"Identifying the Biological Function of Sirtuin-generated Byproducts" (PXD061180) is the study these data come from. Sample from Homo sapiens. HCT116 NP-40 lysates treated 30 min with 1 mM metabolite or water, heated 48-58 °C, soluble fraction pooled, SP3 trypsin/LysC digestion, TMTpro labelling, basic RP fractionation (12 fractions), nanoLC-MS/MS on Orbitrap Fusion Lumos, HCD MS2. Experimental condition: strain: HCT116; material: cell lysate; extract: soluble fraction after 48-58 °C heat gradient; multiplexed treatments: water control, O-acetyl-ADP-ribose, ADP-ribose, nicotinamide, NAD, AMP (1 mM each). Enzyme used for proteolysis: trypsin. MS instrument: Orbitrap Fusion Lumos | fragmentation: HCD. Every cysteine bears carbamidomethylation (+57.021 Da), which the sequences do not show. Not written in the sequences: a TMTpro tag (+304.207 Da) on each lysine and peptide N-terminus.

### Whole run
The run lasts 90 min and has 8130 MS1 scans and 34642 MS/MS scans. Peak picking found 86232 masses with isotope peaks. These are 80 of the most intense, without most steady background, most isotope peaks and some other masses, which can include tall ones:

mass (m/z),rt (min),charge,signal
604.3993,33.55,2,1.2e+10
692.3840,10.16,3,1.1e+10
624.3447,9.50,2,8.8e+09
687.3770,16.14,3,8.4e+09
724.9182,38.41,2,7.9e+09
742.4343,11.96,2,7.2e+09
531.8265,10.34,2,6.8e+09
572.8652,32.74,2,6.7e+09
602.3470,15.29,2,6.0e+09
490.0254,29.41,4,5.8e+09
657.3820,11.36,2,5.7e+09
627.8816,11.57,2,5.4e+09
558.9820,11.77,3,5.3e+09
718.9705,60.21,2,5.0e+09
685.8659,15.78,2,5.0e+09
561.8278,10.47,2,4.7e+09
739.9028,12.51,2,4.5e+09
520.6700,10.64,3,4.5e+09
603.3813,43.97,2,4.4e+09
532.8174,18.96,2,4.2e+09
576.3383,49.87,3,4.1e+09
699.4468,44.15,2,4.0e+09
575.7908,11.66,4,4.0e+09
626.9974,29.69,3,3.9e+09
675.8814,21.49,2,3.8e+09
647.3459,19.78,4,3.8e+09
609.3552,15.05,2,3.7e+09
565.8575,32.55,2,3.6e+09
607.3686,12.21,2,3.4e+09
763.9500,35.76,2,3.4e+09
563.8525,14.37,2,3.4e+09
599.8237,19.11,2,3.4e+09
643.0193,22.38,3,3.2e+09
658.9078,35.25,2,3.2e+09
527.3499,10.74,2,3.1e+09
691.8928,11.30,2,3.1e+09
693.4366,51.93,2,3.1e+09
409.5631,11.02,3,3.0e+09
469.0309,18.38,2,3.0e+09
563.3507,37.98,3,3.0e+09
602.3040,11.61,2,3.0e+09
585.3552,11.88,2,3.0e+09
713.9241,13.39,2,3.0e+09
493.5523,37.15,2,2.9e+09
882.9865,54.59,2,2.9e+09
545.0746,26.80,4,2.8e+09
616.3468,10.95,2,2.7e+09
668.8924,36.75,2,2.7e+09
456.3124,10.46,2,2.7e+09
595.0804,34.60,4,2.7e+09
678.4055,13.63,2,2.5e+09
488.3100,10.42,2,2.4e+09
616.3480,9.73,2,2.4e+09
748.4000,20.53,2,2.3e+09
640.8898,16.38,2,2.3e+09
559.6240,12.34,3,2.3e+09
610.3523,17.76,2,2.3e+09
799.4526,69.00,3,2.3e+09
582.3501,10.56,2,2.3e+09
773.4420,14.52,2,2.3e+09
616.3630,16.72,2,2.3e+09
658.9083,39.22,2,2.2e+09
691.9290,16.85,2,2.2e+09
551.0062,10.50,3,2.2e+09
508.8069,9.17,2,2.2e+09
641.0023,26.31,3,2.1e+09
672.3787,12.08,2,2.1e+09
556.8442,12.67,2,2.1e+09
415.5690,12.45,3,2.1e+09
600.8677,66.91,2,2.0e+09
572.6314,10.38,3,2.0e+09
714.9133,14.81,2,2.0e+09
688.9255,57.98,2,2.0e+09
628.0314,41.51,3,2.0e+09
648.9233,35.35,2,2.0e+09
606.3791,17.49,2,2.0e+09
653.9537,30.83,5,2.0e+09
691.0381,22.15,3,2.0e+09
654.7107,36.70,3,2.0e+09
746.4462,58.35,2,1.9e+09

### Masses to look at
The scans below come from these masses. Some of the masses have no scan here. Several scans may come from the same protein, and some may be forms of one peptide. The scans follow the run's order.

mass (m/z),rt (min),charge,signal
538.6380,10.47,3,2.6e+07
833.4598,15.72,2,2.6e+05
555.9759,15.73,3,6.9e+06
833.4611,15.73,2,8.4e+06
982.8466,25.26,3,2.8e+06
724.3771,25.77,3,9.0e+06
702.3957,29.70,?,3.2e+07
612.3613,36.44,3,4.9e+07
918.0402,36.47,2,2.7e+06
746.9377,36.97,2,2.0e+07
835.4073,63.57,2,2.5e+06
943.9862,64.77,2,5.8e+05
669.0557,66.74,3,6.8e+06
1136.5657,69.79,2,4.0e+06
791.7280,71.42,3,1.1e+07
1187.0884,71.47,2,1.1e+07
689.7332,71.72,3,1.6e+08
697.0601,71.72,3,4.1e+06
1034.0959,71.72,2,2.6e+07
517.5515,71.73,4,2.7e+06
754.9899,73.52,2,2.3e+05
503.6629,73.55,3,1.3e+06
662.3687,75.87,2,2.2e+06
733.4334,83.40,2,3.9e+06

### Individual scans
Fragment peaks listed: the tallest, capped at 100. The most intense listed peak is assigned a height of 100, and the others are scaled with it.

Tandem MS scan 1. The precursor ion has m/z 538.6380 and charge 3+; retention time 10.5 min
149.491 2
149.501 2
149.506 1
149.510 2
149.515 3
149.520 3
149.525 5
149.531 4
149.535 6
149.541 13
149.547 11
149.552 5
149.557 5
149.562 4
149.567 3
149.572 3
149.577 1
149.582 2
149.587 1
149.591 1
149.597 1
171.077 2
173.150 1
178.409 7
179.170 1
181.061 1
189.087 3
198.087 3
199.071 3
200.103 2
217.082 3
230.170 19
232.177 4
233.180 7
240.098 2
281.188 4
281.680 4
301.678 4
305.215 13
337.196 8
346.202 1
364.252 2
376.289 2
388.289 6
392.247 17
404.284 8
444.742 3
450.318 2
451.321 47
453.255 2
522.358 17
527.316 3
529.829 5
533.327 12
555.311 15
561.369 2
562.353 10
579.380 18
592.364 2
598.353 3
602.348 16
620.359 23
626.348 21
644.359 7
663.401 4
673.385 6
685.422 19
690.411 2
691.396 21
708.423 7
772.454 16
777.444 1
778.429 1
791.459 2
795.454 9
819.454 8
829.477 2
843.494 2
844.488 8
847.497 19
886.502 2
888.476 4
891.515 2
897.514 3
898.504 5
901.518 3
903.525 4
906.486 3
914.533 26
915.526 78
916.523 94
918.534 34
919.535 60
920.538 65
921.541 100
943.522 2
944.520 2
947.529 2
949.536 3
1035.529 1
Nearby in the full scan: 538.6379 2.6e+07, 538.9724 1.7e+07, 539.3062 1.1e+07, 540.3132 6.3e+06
Best match: VESAQSEQK [99%]
Fragment annotation:
y1 451.321
y2 579.380
y3 708.423
y4 795.454
b1 404.284
b2 533.327
b3 620.359
b4 691.396
b5 819.454
b6 906.486
b7 1035.529
y2-H2O 561.369
y2-NH3 562.353
y2-NH3++ 281.680
y3-H2O 690.411
y3-NH3++ 346.202
y4-H2O 777.444
y4-NH3 778.429
y5-H2O++ 453.255
b3-H2O 602.348
b4-H2O 673.385
b6-H2O 888.476
a1 376.289
a3 592.364
a4 663.401
a5 791.459
intact tag 305.215

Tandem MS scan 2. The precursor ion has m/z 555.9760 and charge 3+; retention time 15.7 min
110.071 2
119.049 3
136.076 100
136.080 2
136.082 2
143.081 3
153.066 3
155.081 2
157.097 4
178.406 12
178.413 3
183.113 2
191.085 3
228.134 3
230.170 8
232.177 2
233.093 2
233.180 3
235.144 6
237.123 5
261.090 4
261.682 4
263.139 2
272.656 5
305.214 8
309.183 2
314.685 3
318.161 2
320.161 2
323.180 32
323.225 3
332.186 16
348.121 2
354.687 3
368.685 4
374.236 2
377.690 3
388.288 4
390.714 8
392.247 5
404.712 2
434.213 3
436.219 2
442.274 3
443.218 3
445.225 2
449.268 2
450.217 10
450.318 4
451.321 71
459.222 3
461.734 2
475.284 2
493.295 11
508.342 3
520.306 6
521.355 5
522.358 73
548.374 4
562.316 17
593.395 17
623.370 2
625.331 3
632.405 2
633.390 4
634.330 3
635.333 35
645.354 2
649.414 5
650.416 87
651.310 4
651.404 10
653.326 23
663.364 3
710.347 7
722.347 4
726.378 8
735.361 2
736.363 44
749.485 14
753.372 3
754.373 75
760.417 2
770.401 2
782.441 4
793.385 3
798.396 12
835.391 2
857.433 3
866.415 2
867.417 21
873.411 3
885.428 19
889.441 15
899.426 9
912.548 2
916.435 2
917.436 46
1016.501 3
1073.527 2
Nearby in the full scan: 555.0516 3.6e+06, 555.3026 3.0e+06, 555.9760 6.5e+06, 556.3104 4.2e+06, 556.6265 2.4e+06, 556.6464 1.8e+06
Best match: STCTYVGAAK [99%]
Fragment annotation:
y1 451.321
y2 522.358
y2++ 261.682
y3 593.395
y4 650.416
y5 749.485
y6 912.548
b1 392.247
b2 493.295
b3 653.326
b4 754.373
b5 917.436
b6 1016.501
b7 1073.527
y4-H2O 632.405
y4-NH3 633.390
b2-H2O 475.284
b4-H2O 736.363
b5-H2O 899.426
a3 625.331
a4 726.378
a5 889.441
int(AA) 143.081
int(VG) 157.097
int(VGA) 228.134
int(YV-CO) 235.144
int(YV) 263.139
int(YVG) 320.161
Imm-Y 136.076
intact tag 305.214

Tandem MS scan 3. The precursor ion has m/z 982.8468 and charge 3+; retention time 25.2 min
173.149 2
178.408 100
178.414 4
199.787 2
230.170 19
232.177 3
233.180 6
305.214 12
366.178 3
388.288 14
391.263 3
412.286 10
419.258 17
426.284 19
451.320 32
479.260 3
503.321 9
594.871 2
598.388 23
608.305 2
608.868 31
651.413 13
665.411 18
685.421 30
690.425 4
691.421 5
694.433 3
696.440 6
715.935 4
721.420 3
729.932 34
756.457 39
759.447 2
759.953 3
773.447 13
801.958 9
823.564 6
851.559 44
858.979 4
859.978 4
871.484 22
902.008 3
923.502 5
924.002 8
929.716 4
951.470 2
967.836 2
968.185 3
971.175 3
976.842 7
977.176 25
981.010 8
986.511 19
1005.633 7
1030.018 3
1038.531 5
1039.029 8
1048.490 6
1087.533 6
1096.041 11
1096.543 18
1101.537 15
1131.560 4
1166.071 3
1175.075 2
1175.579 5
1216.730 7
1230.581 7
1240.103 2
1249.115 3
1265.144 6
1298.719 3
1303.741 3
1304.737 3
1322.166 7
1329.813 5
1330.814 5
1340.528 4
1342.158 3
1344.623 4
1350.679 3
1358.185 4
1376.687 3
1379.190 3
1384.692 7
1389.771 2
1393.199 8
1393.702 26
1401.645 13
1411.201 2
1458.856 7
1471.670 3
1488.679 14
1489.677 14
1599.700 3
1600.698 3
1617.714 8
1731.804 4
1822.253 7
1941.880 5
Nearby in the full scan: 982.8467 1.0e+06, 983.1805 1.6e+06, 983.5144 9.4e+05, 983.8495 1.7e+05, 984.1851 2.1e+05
Best match: NKPGPNIESGNEDDDASFK [99%]
Fragment annotation:
y1 451.320
y2 598.388
y3 685.421
y4 756.457
y5 871.484
y6 986.511
y7 1101.537
y8 1230.581
y9 1344.623
y10 1401.645
y11 1488.679
y12 1617.714
y17++ 1048.490
b1 419.258
b2 851.559
b2++ 426.284
b4 1005.633
b4++ 503.321
b6 1216.730
b6++ 608.868
b7 1329.813
b7++ 665.411
b8 1458.856
b8++ 729.932
b9++ 773.447
b10++ 801.958
b11++ 858.979
b12++ 923.502
b13++ 981.010
b14++ 1038.531
b15++ 1096.041
b16++ 1131.560
b17++ 1175.075
y12-H2O 1599.700
y12-NH3 1600.698
b8-NH3++ 721.420
b14-NH3++ 1030.018
b15-NH3++ 1087.533
b17-H2O++ 1166.071
b18-NH3++ 1240.103
a1 391.263
a2 823.564
prec-H2O+++ 976.842
prec-NH3+++ 977.176
int(PGPN) 366.178
int(PGPNI) 479.260
int(PGPNIE) 608.305
intact tag 305.214
b12++ isotope 924.002
b14++ isotope 1039.029
b15++ isotope 1096.543
b17++ isotope 1175.579
b7 isotope 1330.814
y11 isotope 1489.677

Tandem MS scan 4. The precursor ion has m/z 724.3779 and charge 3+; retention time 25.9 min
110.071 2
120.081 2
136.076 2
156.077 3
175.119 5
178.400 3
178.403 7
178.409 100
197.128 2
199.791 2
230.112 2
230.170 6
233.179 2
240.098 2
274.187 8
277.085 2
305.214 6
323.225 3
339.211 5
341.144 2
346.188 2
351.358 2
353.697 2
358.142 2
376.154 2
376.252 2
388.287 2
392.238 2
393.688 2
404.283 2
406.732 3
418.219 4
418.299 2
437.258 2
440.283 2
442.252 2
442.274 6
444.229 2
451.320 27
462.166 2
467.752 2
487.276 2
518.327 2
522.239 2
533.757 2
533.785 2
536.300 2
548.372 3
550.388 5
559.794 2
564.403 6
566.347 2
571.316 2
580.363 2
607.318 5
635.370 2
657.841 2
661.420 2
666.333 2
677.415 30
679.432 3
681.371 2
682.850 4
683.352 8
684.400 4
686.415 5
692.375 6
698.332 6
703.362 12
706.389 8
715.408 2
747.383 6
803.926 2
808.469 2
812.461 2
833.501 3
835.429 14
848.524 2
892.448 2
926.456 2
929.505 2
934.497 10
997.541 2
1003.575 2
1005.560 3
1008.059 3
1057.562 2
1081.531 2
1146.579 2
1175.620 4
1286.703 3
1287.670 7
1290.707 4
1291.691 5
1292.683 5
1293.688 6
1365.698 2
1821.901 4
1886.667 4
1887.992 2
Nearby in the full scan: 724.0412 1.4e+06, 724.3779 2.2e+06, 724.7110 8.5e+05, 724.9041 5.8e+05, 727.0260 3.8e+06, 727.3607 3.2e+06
Best match: CAAVEVM(ox)EQGVPEK [90%]
Fragment annotation:
y1 451.320
y2 580.363
y3 677.415
y3++ 339.211
y5 833.501
b3 607.318
b4 706.389
b5 835.429
b6 934.497
b7 1081.531
b8-CH4SO 1146.579
int(EVM(ox)-H2O) 358.142
int(EVM(ox)) 376.154
int(M(ox)EQG) 462.166
intact tag 305.214

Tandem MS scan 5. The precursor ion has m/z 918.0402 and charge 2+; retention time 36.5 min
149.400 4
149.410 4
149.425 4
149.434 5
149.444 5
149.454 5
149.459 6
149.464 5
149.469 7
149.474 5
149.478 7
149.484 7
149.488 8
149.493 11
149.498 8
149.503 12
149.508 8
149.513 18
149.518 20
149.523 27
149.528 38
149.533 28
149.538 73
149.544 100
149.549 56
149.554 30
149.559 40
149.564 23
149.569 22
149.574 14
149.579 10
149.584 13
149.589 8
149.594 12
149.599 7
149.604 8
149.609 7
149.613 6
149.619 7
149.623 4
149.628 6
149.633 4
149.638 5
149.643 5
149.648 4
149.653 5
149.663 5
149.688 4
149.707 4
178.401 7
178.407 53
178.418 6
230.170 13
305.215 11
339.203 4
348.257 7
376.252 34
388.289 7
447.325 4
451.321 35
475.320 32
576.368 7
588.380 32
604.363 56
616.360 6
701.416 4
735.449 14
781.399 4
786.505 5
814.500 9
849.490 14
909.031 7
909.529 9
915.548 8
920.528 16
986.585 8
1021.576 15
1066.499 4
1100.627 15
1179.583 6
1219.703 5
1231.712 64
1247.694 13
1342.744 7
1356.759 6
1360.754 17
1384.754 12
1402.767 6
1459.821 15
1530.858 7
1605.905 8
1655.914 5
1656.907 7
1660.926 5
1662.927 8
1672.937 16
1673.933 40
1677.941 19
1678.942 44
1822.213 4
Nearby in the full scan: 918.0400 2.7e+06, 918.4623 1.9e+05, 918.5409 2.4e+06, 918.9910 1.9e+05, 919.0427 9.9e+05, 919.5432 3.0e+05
Best match: AVEPLTANFHK [99%]
Fragment annotation:
y1 451.321
y2 588.380
y3 735.449
y4 849.490
y5 920.528
y6 1021.576
y8 1231.712
y8++ 616.360
y9 1360.754
y10 1459.821
b1 376.252
b2 475.320
b3 604.363
b4 701.416
b5 814.500
b6 915.548
b7 986.585
b8 1100.627
b9 1247.694
b10 1384.754
y9-H2O 1342.744
a1 348.257
a2 447.325
a3 576.368
a5 786.505
a9 1219.703
a10 1356.759
prec-H2O++ 909.031
prec-NH3++ 909.529
intact tag 305.215

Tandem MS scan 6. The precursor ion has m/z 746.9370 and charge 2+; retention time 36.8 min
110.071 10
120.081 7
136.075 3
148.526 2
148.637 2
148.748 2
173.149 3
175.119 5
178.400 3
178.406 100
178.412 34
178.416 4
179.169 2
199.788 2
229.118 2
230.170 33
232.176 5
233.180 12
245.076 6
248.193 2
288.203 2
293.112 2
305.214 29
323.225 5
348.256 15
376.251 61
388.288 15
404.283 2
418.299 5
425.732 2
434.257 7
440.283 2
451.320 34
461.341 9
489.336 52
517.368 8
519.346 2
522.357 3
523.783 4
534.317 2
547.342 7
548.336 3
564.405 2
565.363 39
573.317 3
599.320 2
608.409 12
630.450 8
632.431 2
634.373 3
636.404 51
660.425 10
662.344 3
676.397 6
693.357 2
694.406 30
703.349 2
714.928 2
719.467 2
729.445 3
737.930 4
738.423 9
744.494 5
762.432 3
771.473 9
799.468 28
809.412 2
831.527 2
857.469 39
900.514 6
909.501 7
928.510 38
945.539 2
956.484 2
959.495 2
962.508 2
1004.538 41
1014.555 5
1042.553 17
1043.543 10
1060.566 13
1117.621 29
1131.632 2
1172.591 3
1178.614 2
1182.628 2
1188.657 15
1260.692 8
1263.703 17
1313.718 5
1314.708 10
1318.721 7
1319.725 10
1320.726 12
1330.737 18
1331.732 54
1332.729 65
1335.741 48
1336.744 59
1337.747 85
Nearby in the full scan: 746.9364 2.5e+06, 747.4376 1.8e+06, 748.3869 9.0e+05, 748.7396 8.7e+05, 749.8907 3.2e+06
Best match: ALFYENK [99%]
Fragment annotation:
y1 451.320
y2 565.363
y3 694.406
y4 857.469
y5 1004.538
y6 1117.621
b1 376.251
b2 489.336
b3 636.404
b4 799.468
b5 928.510
b6 1042.553
y2-NH3 548.336
y3-H2O 676.397
a1 348.256
a2 461.341
a3 608.409
a4 771.473
a5 900.514
a6 1014.555
prec-H2O++ 737.930
prec-NH3++ 738.423
Imm-F 120.081
Imm-Y 136.075
intact tag 305.214

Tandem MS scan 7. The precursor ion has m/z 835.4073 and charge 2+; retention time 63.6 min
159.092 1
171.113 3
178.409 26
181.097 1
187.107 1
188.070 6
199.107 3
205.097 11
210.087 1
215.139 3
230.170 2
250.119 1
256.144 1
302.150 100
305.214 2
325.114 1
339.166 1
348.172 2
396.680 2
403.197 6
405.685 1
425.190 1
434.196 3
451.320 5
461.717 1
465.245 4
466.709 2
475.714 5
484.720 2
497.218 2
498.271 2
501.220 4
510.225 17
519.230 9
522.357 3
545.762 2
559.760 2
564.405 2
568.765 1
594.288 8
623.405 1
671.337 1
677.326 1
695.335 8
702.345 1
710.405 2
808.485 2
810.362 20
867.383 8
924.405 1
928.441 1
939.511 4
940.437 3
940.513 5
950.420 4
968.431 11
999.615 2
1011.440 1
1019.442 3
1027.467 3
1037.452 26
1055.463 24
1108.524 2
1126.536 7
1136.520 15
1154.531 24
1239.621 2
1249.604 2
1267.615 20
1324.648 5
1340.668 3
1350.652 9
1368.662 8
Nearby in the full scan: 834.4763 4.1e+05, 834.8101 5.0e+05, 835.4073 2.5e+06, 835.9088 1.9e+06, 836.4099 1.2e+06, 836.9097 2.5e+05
Best match: CETDGTSVLTPW [99%]
Fragment annotation:
y1 205.097
y2 302.150
y3 403.197
b1 465.245
b2 594.288
b3 695.335
b4 810.362
b5 867.383
b6 968.431
b7 1055.463
b8 1154.531
b9 1267.615
b10 1368.662
y4-H2O 498.271
b3-H2O 677.326
b6-H2O 950.420
b7-H2O 1037.452
b8-H2O 1136.520
b9-H2O 1249.604
b10-H2O 1350.652
a6 940.437
a7 1027.467
a8 1126.536
a9 1239.621
a10 1340.668
int(TP-CO) 171.113
int(TP-H2O) 181.097
int(SV) 187.107
int(TP) 199.107
int(LT) 215.139
Imm-W 159.092
intact tag 305.214

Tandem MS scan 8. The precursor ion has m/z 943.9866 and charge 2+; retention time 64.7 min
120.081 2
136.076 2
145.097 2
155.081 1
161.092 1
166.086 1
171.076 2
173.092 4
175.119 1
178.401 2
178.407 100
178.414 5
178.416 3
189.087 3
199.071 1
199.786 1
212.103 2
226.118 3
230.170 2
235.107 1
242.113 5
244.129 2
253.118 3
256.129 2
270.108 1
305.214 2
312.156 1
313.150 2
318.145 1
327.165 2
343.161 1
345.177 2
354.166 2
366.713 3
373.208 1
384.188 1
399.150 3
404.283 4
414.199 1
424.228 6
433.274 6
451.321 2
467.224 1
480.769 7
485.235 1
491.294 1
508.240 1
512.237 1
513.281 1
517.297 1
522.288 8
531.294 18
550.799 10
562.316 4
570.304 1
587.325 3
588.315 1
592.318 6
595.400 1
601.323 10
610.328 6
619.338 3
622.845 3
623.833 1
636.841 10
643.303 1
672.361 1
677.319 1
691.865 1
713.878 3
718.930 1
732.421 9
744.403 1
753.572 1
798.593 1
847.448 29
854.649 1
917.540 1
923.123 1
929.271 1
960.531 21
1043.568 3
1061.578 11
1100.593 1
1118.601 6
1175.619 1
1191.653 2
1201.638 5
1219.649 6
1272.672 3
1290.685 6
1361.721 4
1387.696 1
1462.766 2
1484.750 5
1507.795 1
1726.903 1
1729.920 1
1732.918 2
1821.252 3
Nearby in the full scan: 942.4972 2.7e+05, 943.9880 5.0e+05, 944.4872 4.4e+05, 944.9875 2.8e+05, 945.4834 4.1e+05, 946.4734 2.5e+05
Best match: QEGLDLTGTAATATSF [99%]
Fragment annotation:
y1 166.086
y2 253.118
y3 354.166
b1 433.274
b2 562.316
b3 619.338
b4 732.421
b5 847.448
b6 960.531
b7 1061.578
b8 1118.601
b9 1219.649
b10 1290.685
b11 1361.721
b12 1462.766
y2-H2O 235.107
y5-H2O 508.240
b3-H2O 601.323
b7-H2O 1043.568
b8-H2O 1100.593
b9-H2O 1201.638
b10-H2O 1272.672
a9 1191.653
int(TAA-H2O) 226.118
int(TAA) 244.129
int(TAAT) 345.177
int(LTGT) 373.208
Imm-F 120.081
intact tag 305.214

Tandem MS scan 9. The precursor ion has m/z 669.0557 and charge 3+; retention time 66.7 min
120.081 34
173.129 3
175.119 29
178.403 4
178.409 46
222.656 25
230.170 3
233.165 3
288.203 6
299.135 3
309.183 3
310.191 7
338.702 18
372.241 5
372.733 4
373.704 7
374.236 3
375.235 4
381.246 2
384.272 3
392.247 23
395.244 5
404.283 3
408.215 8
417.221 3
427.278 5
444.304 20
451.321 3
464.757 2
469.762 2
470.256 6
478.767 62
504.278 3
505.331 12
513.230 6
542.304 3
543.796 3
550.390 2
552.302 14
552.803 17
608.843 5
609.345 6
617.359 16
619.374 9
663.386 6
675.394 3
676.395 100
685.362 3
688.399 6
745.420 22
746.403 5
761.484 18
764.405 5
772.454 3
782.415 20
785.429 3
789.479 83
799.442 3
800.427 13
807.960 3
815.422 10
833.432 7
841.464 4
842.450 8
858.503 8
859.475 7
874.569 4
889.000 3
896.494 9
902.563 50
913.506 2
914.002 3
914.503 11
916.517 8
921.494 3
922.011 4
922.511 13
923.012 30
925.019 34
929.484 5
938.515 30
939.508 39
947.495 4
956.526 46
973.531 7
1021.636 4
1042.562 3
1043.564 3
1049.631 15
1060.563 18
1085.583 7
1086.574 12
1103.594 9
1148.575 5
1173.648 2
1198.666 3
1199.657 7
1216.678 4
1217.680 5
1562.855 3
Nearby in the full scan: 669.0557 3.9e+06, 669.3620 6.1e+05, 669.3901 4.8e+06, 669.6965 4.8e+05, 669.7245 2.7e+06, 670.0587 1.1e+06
Best match: SINGILFPGGSVDLRR [98%]
Fragment annotation:
y1 175.119
y3 444.304
y3++ 222.656
y8 859.475
y9 956.526
y9++ 478.767
y10 1103.594
y10++ 552.302
y11 1216.678
y11++ 608.843
b1 392.247
b2 505.331
b3 619.374
b4 676.395
b5 789.479
b6 902.563
b7 1049.631
y3-NH3 427.278
y4-NH3 542.304
y7-NH3 785.429
y8-H2O 841.464
y8-NH3 842.450
y9-H2O 938.515
y9-NH3 939.508
y9-H2O++ 469.762
y9-NH3++ 470.256
y10-H2O 1085.583
y10-NH3 1086.574
y11-H2O 1198.666
y11-NH3 1199.657
b5-NH3 772.454
a5 761.484
a6 874.569
a7 1021.636
prec-NH3+++ 663.386
int(PGGS) 299.135
int(PGGSVD) 513.230
Imm-F 120.081
y10++ isotope 552.803
y11++ isotope 609.345
y11 isotope 1217.680

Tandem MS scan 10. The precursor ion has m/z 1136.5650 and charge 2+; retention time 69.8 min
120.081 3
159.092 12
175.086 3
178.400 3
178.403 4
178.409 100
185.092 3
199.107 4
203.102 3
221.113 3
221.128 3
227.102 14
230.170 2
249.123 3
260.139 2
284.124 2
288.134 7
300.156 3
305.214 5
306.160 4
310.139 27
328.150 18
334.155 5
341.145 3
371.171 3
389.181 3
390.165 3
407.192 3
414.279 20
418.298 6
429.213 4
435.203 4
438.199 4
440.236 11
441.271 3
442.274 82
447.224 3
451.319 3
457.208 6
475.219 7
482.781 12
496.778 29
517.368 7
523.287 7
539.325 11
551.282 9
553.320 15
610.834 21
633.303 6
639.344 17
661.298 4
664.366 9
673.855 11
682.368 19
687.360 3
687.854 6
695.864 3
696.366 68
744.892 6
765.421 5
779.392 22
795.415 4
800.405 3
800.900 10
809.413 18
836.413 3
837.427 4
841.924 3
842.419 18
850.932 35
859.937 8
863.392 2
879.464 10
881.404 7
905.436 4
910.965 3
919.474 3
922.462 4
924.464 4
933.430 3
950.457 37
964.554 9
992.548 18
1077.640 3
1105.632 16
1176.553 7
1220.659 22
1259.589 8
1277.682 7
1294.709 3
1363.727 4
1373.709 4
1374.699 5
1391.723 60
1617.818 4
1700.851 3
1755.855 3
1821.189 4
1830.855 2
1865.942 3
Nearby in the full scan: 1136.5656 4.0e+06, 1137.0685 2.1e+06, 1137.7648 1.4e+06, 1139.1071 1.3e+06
Best match: HPPENIIDGNPETFWTT [99%]
Fragment annotation:
y2 221.113
y3 407.192
y7 881.404
y16 1830.855
b1 442.274
b2 539.325
b4 765.421
b5 879.464
b6 992.548
b7 1105.632
b8 1220.659
b8++ 610.834
b9 1277.682
b9++ 639.344
b10 1391.723
b10++ 696.366
b11++ 744.892
b12 1617.818
b12++ 809.413
b13++ 859.937
b14 1865.942
y2-H2O 203.102
y3-H2O 389.181
y7-H2O 863.392
b10-H2O 1373.709
b10-NH3 1374.699
b10-H2O++ 687.360
b10-NH3++ 687.854
b12-H2O++ 800.405
b12-NH3++ 800.900
b13-H2O 1700.851
b13-H2O++ 850.932
b14-H2O++ 924.464
a1 414.279
a6 964.554
a7 1077.640
a10 1363.727
int(PE-CO) 199.107
int(TF-CO) 221.128
int(PE) 227.102
int(TF) 249.123
int(WT-CO) 260.139
int(WT) 288.134
int(FW-CO) 306.160
int(PET-H2O) 310.139
int(PET) 328.150
int(FW) 334.155
int(PEN) 341.145
int(TFW) 435.203
int(PPEN) 438.199
int(PETF) 475.219
int(PPENI) 551.282
int(PETFW) 661.298
int(PPENII) 664.366
Imm-F 120.081
Imm-W 159.092
intact tag 305.214

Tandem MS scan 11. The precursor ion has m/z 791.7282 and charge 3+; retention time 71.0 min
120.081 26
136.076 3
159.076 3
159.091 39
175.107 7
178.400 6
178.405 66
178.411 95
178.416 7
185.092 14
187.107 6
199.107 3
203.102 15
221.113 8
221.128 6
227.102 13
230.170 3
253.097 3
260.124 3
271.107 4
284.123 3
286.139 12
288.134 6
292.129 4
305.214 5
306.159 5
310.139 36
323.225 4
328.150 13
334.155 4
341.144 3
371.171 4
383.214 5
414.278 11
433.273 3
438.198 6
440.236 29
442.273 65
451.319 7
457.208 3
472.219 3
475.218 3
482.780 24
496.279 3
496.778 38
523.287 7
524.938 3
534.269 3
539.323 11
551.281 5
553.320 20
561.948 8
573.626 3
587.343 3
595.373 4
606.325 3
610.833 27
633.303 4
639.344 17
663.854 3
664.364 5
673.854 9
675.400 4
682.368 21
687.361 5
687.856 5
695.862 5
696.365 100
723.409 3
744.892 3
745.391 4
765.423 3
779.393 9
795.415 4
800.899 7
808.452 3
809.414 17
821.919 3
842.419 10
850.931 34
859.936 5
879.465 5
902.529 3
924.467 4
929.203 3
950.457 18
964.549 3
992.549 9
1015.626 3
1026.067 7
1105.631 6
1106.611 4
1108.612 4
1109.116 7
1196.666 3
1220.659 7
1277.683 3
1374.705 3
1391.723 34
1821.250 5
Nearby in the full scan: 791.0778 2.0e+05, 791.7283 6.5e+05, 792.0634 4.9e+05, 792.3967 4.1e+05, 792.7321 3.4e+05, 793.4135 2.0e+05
Relative to scan 10, this peptide measures about 101.05 Da heavier. Shared peaks include that scan's b9, b9++, b10, b10++, b11++, b12++, b13++ and y2.
Best match: HPPENIIDGNPETFWTTT [99%]
Fragment annotation:
y2 221.113
b1 442.273
b2 539.323
b4 765.423
b4++ 383.214
b5 879.465
b5++ 440.236
b6 992.549
b6++ 496.778
b7 1105.631
b7++ 553.320
b8 1220.659
b8++ 610.833
b9 1277.683
b9++ 639.344
b10 1391.723
b10++ 696.365
b11++ 744.892
b12++ 809.414
b13++ 859.936
y2-H2O 203.102
b10-NH3 1374.705
b10-H2O++ 687.361
b10-NH3++ 687.856
b12-NH3++ 800.899
b13-H2O++ 850.931
b14-H2O++ 924.467
a1 414.278
a6 964.549
int(PE-CO) 199.107
int(PE) 227.102
int(IDG) 286.139
int(WT) 288.134
int(FW-CO) 306.159
int(PET-H2O) 310.139
int(PET) 328.150
int(FW) 334.155
int(PEN) 341.144
int(PPEN) 438.198
int(PETF) 475.218
int(PPENI) 551.281
int(PPENII) 664.364
Imm-F 120.081
Imm-W 159.091
intact tag 305.214
b11++ isotope 745.391

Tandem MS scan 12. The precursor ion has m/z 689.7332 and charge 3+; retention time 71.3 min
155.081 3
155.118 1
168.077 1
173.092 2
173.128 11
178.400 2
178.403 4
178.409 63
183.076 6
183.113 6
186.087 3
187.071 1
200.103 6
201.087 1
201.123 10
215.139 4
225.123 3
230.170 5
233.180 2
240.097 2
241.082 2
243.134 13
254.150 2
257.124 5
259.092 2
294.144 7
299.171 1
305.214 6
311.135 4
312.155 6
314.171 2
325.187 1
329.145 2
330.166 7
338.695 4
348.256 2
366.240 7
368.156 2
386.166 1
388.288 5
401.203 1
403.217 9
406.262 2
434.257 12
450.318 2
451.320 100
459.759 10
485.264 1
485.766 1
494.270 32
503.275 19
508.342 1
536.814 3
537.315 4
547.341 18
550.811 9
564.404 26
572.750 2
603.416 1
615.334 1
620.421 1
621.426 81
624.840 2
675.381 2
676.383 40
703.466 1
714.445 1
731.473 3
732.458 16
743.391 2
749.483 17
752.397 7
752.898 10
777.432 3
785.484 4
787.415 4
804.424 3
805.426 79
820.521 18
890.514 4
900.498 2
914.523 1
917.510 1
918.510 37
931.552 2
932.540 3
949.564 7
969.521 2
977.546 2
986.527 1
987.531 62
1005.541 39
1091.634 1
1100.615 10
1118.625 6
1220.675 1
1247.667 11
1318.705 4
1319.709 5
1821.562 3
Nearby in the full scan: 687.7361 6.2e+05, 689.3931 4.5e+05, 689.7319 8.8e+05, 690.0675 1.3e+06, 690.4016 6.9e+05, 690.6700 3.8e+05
Best match: ELEELSLEAQGIK [99%]
Fragment annotation:
y1 451.320
y2 564.404
y3 621.426
y4 749.483
y5 820.521
y6 949.564
b1 434.257
b2 547.341
b3 676.383
b4 805.426
b5 918.510
b6 1005.541
b7 1118.625
b8 1247.667
b9 1318.705
y3-H2O 603.416
y4-H2O 731.473
y4-NH3 732.458
y6-H2O 931.552
y6-NH3 932.540
b4-H2O 787.415
b5-H2O 900.498
b6-H2O 987.531
b7-H2O 1100.615
a1 406.262
a4 777.432
a5 890.514
a6 977.546
int(EA-CO) 173.092
int(LS-CO) 173.128
int(EA-H2O) 183.076
int(LS-H2O) 183.113
int(QG) 186.087
int(AQ) 200.103
int(EA) 201.087
int(LS) 201.123
int(LE-CO) 215.139
int(LE-H2O) 225.123
int(EE-H2O) 241.082
int(LE) 243.134
int(AQG) 257.124
int(EE) 259.092
int(QGI) 299.171
int(EAQ-H2O) 311.135
int(ELS-H2O) 312.155
int(LEA) 314.171
int(EAQ) 329.145
int(ELS) 330.166
int(EAQG) 386.166
int(SLEA) 401.203
intact tag 305.214
b9 isotope 1319.709

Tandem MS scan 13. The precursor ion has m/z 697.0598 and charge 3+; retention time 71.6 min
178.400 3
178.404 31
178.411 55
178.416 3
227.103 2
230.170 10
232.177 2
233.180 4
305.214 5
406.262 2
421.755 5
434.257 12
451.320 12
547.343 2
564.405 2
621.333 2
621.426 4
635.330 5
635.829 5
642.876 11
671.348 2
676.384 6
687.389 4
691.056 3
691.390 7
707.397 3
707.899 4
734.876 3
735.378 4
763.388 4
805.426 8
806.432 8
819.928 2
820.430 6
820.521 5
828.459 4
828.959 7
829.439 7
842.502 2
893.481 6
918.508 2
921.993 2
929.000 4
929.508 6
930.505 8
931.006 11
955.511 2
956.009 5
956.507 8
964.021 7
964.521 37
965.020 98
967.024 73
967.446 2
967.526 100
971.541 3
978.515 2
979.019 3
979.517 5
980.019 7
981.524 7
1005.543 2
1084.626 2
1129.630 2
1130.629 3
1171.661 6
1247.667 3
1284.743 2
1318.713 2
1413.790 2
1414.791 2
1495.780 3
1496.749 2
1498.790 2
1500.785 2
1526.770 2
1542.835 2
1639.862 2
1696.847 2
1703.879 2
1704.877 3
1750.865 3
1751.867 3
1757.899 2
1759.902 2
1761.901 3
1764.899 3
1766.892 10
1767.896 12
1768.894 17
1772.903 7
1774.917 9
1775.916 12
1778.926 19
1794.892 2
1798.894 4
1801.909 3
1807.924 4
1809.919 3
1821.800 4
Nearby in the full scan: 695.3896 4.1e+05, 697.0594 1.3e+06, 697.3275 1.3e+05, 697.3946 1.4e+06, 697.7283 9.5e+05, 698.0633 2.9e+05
Best match: no peptide assigned

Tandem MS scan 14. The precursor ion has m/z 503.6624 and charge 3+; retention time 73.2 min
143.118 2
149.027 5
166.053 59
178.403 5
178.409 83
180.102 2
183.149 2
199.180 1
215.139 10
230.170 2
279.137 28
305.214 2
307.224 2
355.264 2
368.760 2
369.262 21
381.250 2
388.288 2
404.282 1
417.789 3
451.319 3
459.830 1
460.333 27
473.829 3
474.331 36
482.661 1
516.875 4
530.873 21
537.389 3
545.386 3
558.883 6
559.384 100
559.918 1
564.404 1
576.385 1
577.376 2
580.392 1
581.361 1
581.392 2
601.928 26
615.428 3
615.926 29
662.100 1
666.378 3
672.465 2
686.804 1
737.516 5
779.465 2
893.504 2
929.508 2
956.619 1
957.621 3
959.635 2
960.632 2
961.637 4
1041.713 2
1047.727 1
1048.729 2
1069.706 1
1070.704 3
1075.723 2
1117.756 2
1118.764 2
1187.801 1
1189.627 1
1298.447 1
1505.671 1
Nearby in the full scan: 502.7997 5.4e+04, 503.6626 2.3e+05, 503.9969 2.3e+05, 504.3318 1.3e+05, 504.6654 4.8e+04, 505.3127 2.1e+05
Best match: KPIIGILM(ox) [99%]
Fragment annotation:
y1 166.053
y2 279.137
b1 737.516
b1++ 369.262
b2++ 417.789
b3++ 474.331
b4++ 530.873
b5 1117.756
b5++ 559.384
b6++ 615.926
b7++ 672.465
y2-CH4SO 215.139
int(PIIG) 381.250
intact tag 305.214
b5 isotope 1118.764

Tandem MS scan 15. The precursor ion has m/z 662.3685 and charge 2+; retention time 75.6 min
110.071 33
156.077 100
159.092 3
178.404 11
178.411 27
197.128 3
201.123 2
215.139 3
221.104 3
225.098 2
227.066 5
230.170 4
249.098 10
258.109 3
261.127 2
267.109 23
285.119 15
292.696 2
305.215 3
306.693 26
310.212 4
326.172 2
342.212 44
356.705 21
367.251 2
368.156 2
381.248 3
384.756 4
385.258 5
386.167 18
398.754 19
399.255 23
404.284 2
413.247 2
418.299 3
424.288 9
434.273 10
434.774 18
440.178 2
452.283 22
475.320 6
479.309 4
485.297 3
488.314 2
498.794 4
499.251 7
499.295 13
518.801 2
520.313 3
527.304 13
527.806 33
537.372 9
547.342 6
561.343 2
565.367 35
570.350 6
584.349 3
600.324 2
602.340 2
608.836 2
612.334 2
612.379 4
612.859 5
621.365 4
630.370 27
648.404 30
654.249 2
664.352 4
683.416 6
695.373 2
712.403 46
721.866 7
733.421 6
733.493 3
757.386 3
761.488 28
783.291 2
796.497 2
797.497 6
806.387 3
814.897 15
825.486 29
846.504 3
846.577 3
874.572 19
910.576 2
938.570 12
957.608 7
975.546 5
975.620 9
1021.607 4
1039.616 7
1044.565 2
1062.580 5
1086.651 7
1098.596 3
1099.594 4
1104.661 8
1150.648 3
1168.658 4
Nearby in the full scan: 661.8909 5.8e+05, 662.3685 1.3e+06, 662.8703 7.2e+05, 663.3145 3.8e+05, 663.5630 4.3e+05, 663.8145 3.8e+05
Best match: FIM(ox)ILTEH [99%]
Fragment annotation:
y1 156.077
y2 285.119
y3 386.167
y4 499.251
y5 612.334
b1 452.283
b2 565.367
b3 712.403
b4 825.486
b5 938.570
b6 1039.616
b7 1168.658
y2-H2O 267.109
y3-H2O 368.156
y6-CH4SO 695.373
b3-CH4SO 648.404
b4-CH4SO 761.488
b5-CH4SO 874.572
b6-CH4SO 975.620
b6-H2O 1021.607
b7-CH4SO 1104.661
b7-H2O 1150.648
a1 424.288
a2 537.372
a4 797.497
a5 910.576
prec-CH4SO++ 630.370
Imm-H 110.071
intact tag 305.215

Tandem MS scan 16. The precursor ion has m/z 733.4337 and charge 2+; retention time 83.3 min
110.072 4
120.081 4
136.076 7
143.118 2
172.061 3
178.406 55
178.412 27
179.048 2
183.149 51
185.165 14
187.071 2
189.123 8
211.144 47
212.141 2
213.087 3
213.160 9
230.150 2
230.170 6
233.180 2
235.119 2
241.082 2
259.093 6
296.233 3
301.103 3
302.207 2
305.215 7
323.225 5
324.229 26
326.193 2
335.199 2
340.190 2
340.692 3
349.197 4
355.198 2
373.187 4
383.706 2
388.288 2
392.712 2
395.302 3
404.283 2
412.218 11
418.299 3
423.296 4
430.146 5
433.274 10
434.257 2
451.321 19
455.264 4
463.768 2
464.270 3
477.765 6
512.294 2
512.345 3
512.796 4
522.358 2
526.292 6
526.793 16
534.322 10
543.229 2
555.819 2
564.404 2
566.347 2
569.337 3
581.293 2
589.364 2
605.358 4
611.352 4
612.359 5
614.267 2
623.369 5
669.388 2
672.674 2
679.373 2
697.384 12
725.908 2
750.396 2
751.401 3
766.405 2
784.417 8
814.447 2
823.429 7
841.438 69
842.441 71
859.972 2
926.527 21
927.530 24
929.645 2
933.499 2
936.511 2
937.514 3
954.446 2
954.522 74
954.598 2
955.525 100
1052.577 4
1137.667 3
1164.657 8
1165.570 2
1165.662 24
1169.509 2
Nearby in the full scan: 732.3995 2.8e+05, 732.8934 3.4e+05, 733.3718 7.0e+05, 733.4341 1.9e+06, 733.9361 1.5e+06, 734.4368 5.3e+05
Best match: QTYSGIPIIVA [99%]
Fragment annotation:
y2 189.123
y3 302.207
y5 512.345
b1 433.274
b2 534.322
b3 697.384
b4 784.417
b5 841.438
b6 954.522
b8 1164.657
b3-H2O 679.373
b4-H2O 766.405
b5-H2O 823.429
b6-H2O 936.511
a3 669.388
a6 926.527
int(IPI) 324.229
int(SGIP) 355.198
int(PIIV) 423.296
Imm-Y 136.076
intact tag 305.215
b5 isotope 842.441
a6 isotope 927.530

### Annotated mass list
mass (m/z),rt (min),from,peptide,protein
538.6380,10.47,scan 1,VESAQSEQK,NCBP1
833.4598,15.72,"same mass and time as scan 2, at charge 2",STCTYVGAAK,GMPR (or a close relative)
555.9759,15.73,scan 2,STCTYVGAAK,GMPR (or a close relative)
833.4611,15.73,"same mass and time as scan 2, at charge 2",STCTYVGAAK,GMPR (or a close relative)
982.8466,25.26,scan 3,NKPGPNIESGNEDDDASFK,EIF5B
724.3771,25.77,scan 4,CAAVEVM(ox)EQGVPEK,EIF5B
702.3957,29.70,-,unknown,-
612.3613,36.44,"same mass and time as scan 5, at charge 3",AVEPLTANFHK,GGH
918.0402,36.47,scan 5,AVEPLTANFHK,GGH
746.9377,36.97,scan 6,ALFYENK,EIF5B
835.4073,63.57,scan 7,CETDGTSVLTPW,NCBP1
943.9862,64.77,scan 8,QEGLDLTGTAATATSF,FOXP4
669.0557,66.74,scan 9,SINGILFPGGSVDLRR,GGH
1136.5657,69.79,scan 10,HPPENIIDGNPETFWTT,IFT25
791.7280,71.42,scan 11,HPPENIIDGNPETFWTTT,IFT25
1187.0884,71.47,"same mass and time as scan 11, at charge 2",HPPENIIDGNPETFWTTT,IFT25
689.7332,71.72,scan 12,ELEELSLEAQGIK,EIF5B
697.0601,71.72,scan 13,unknown,-
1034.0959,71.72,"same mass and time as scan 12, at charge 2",ELEELSLEAQGIK,EIF5B
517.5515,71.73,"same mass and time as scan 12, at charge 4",ELEELSLEAQGIK,EIF5B
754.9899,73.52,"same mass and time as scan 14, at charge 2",KPIIGILM(ox),GGH
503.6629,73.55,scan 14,KPIIGILM(ox),GGH
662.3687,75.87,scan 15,FIM(ox)ILTEH,NCBP1
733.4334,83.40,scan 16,QTYSGIPIIVA,GMPR

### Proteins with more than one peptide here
- Scans 1, 7 and 15: 3 peptides of Nuclear cap-binding protein subunit 1 (NCBP1, Q09161). These scans cover residues 699-707, 717-724 and 728-739 of its 790 residues.
- Scans 2 and 16: 2 peptides of GMP reductase 1 (GMPR, P36959). These scans cover residues 43-53 and 314-323 of its 345 residues. 1 of the peptides could also come from a close relative.
- Scans 3, 4, 6 and 12: 4 peptides of Eukaryotic translation initiation factor 5B (EIF5B, O60841). These scans cover residues 61-73, 206-224, 470-483 and 806-812 of its 1220 residues.
- Scans 5, 9 and 14: 3 peptides of Gamma-glutamyl hydrolase (GGH, Q92820). These scans cover residues 33-40, 89-104 and 186-196 of its 318 residues.
- Scans 10 and 11: 2 peptides of Intraflagellar transport protein 25 homolog (IFT25, Q9Y547). These scans cover residues 25-42 of its 144 residues.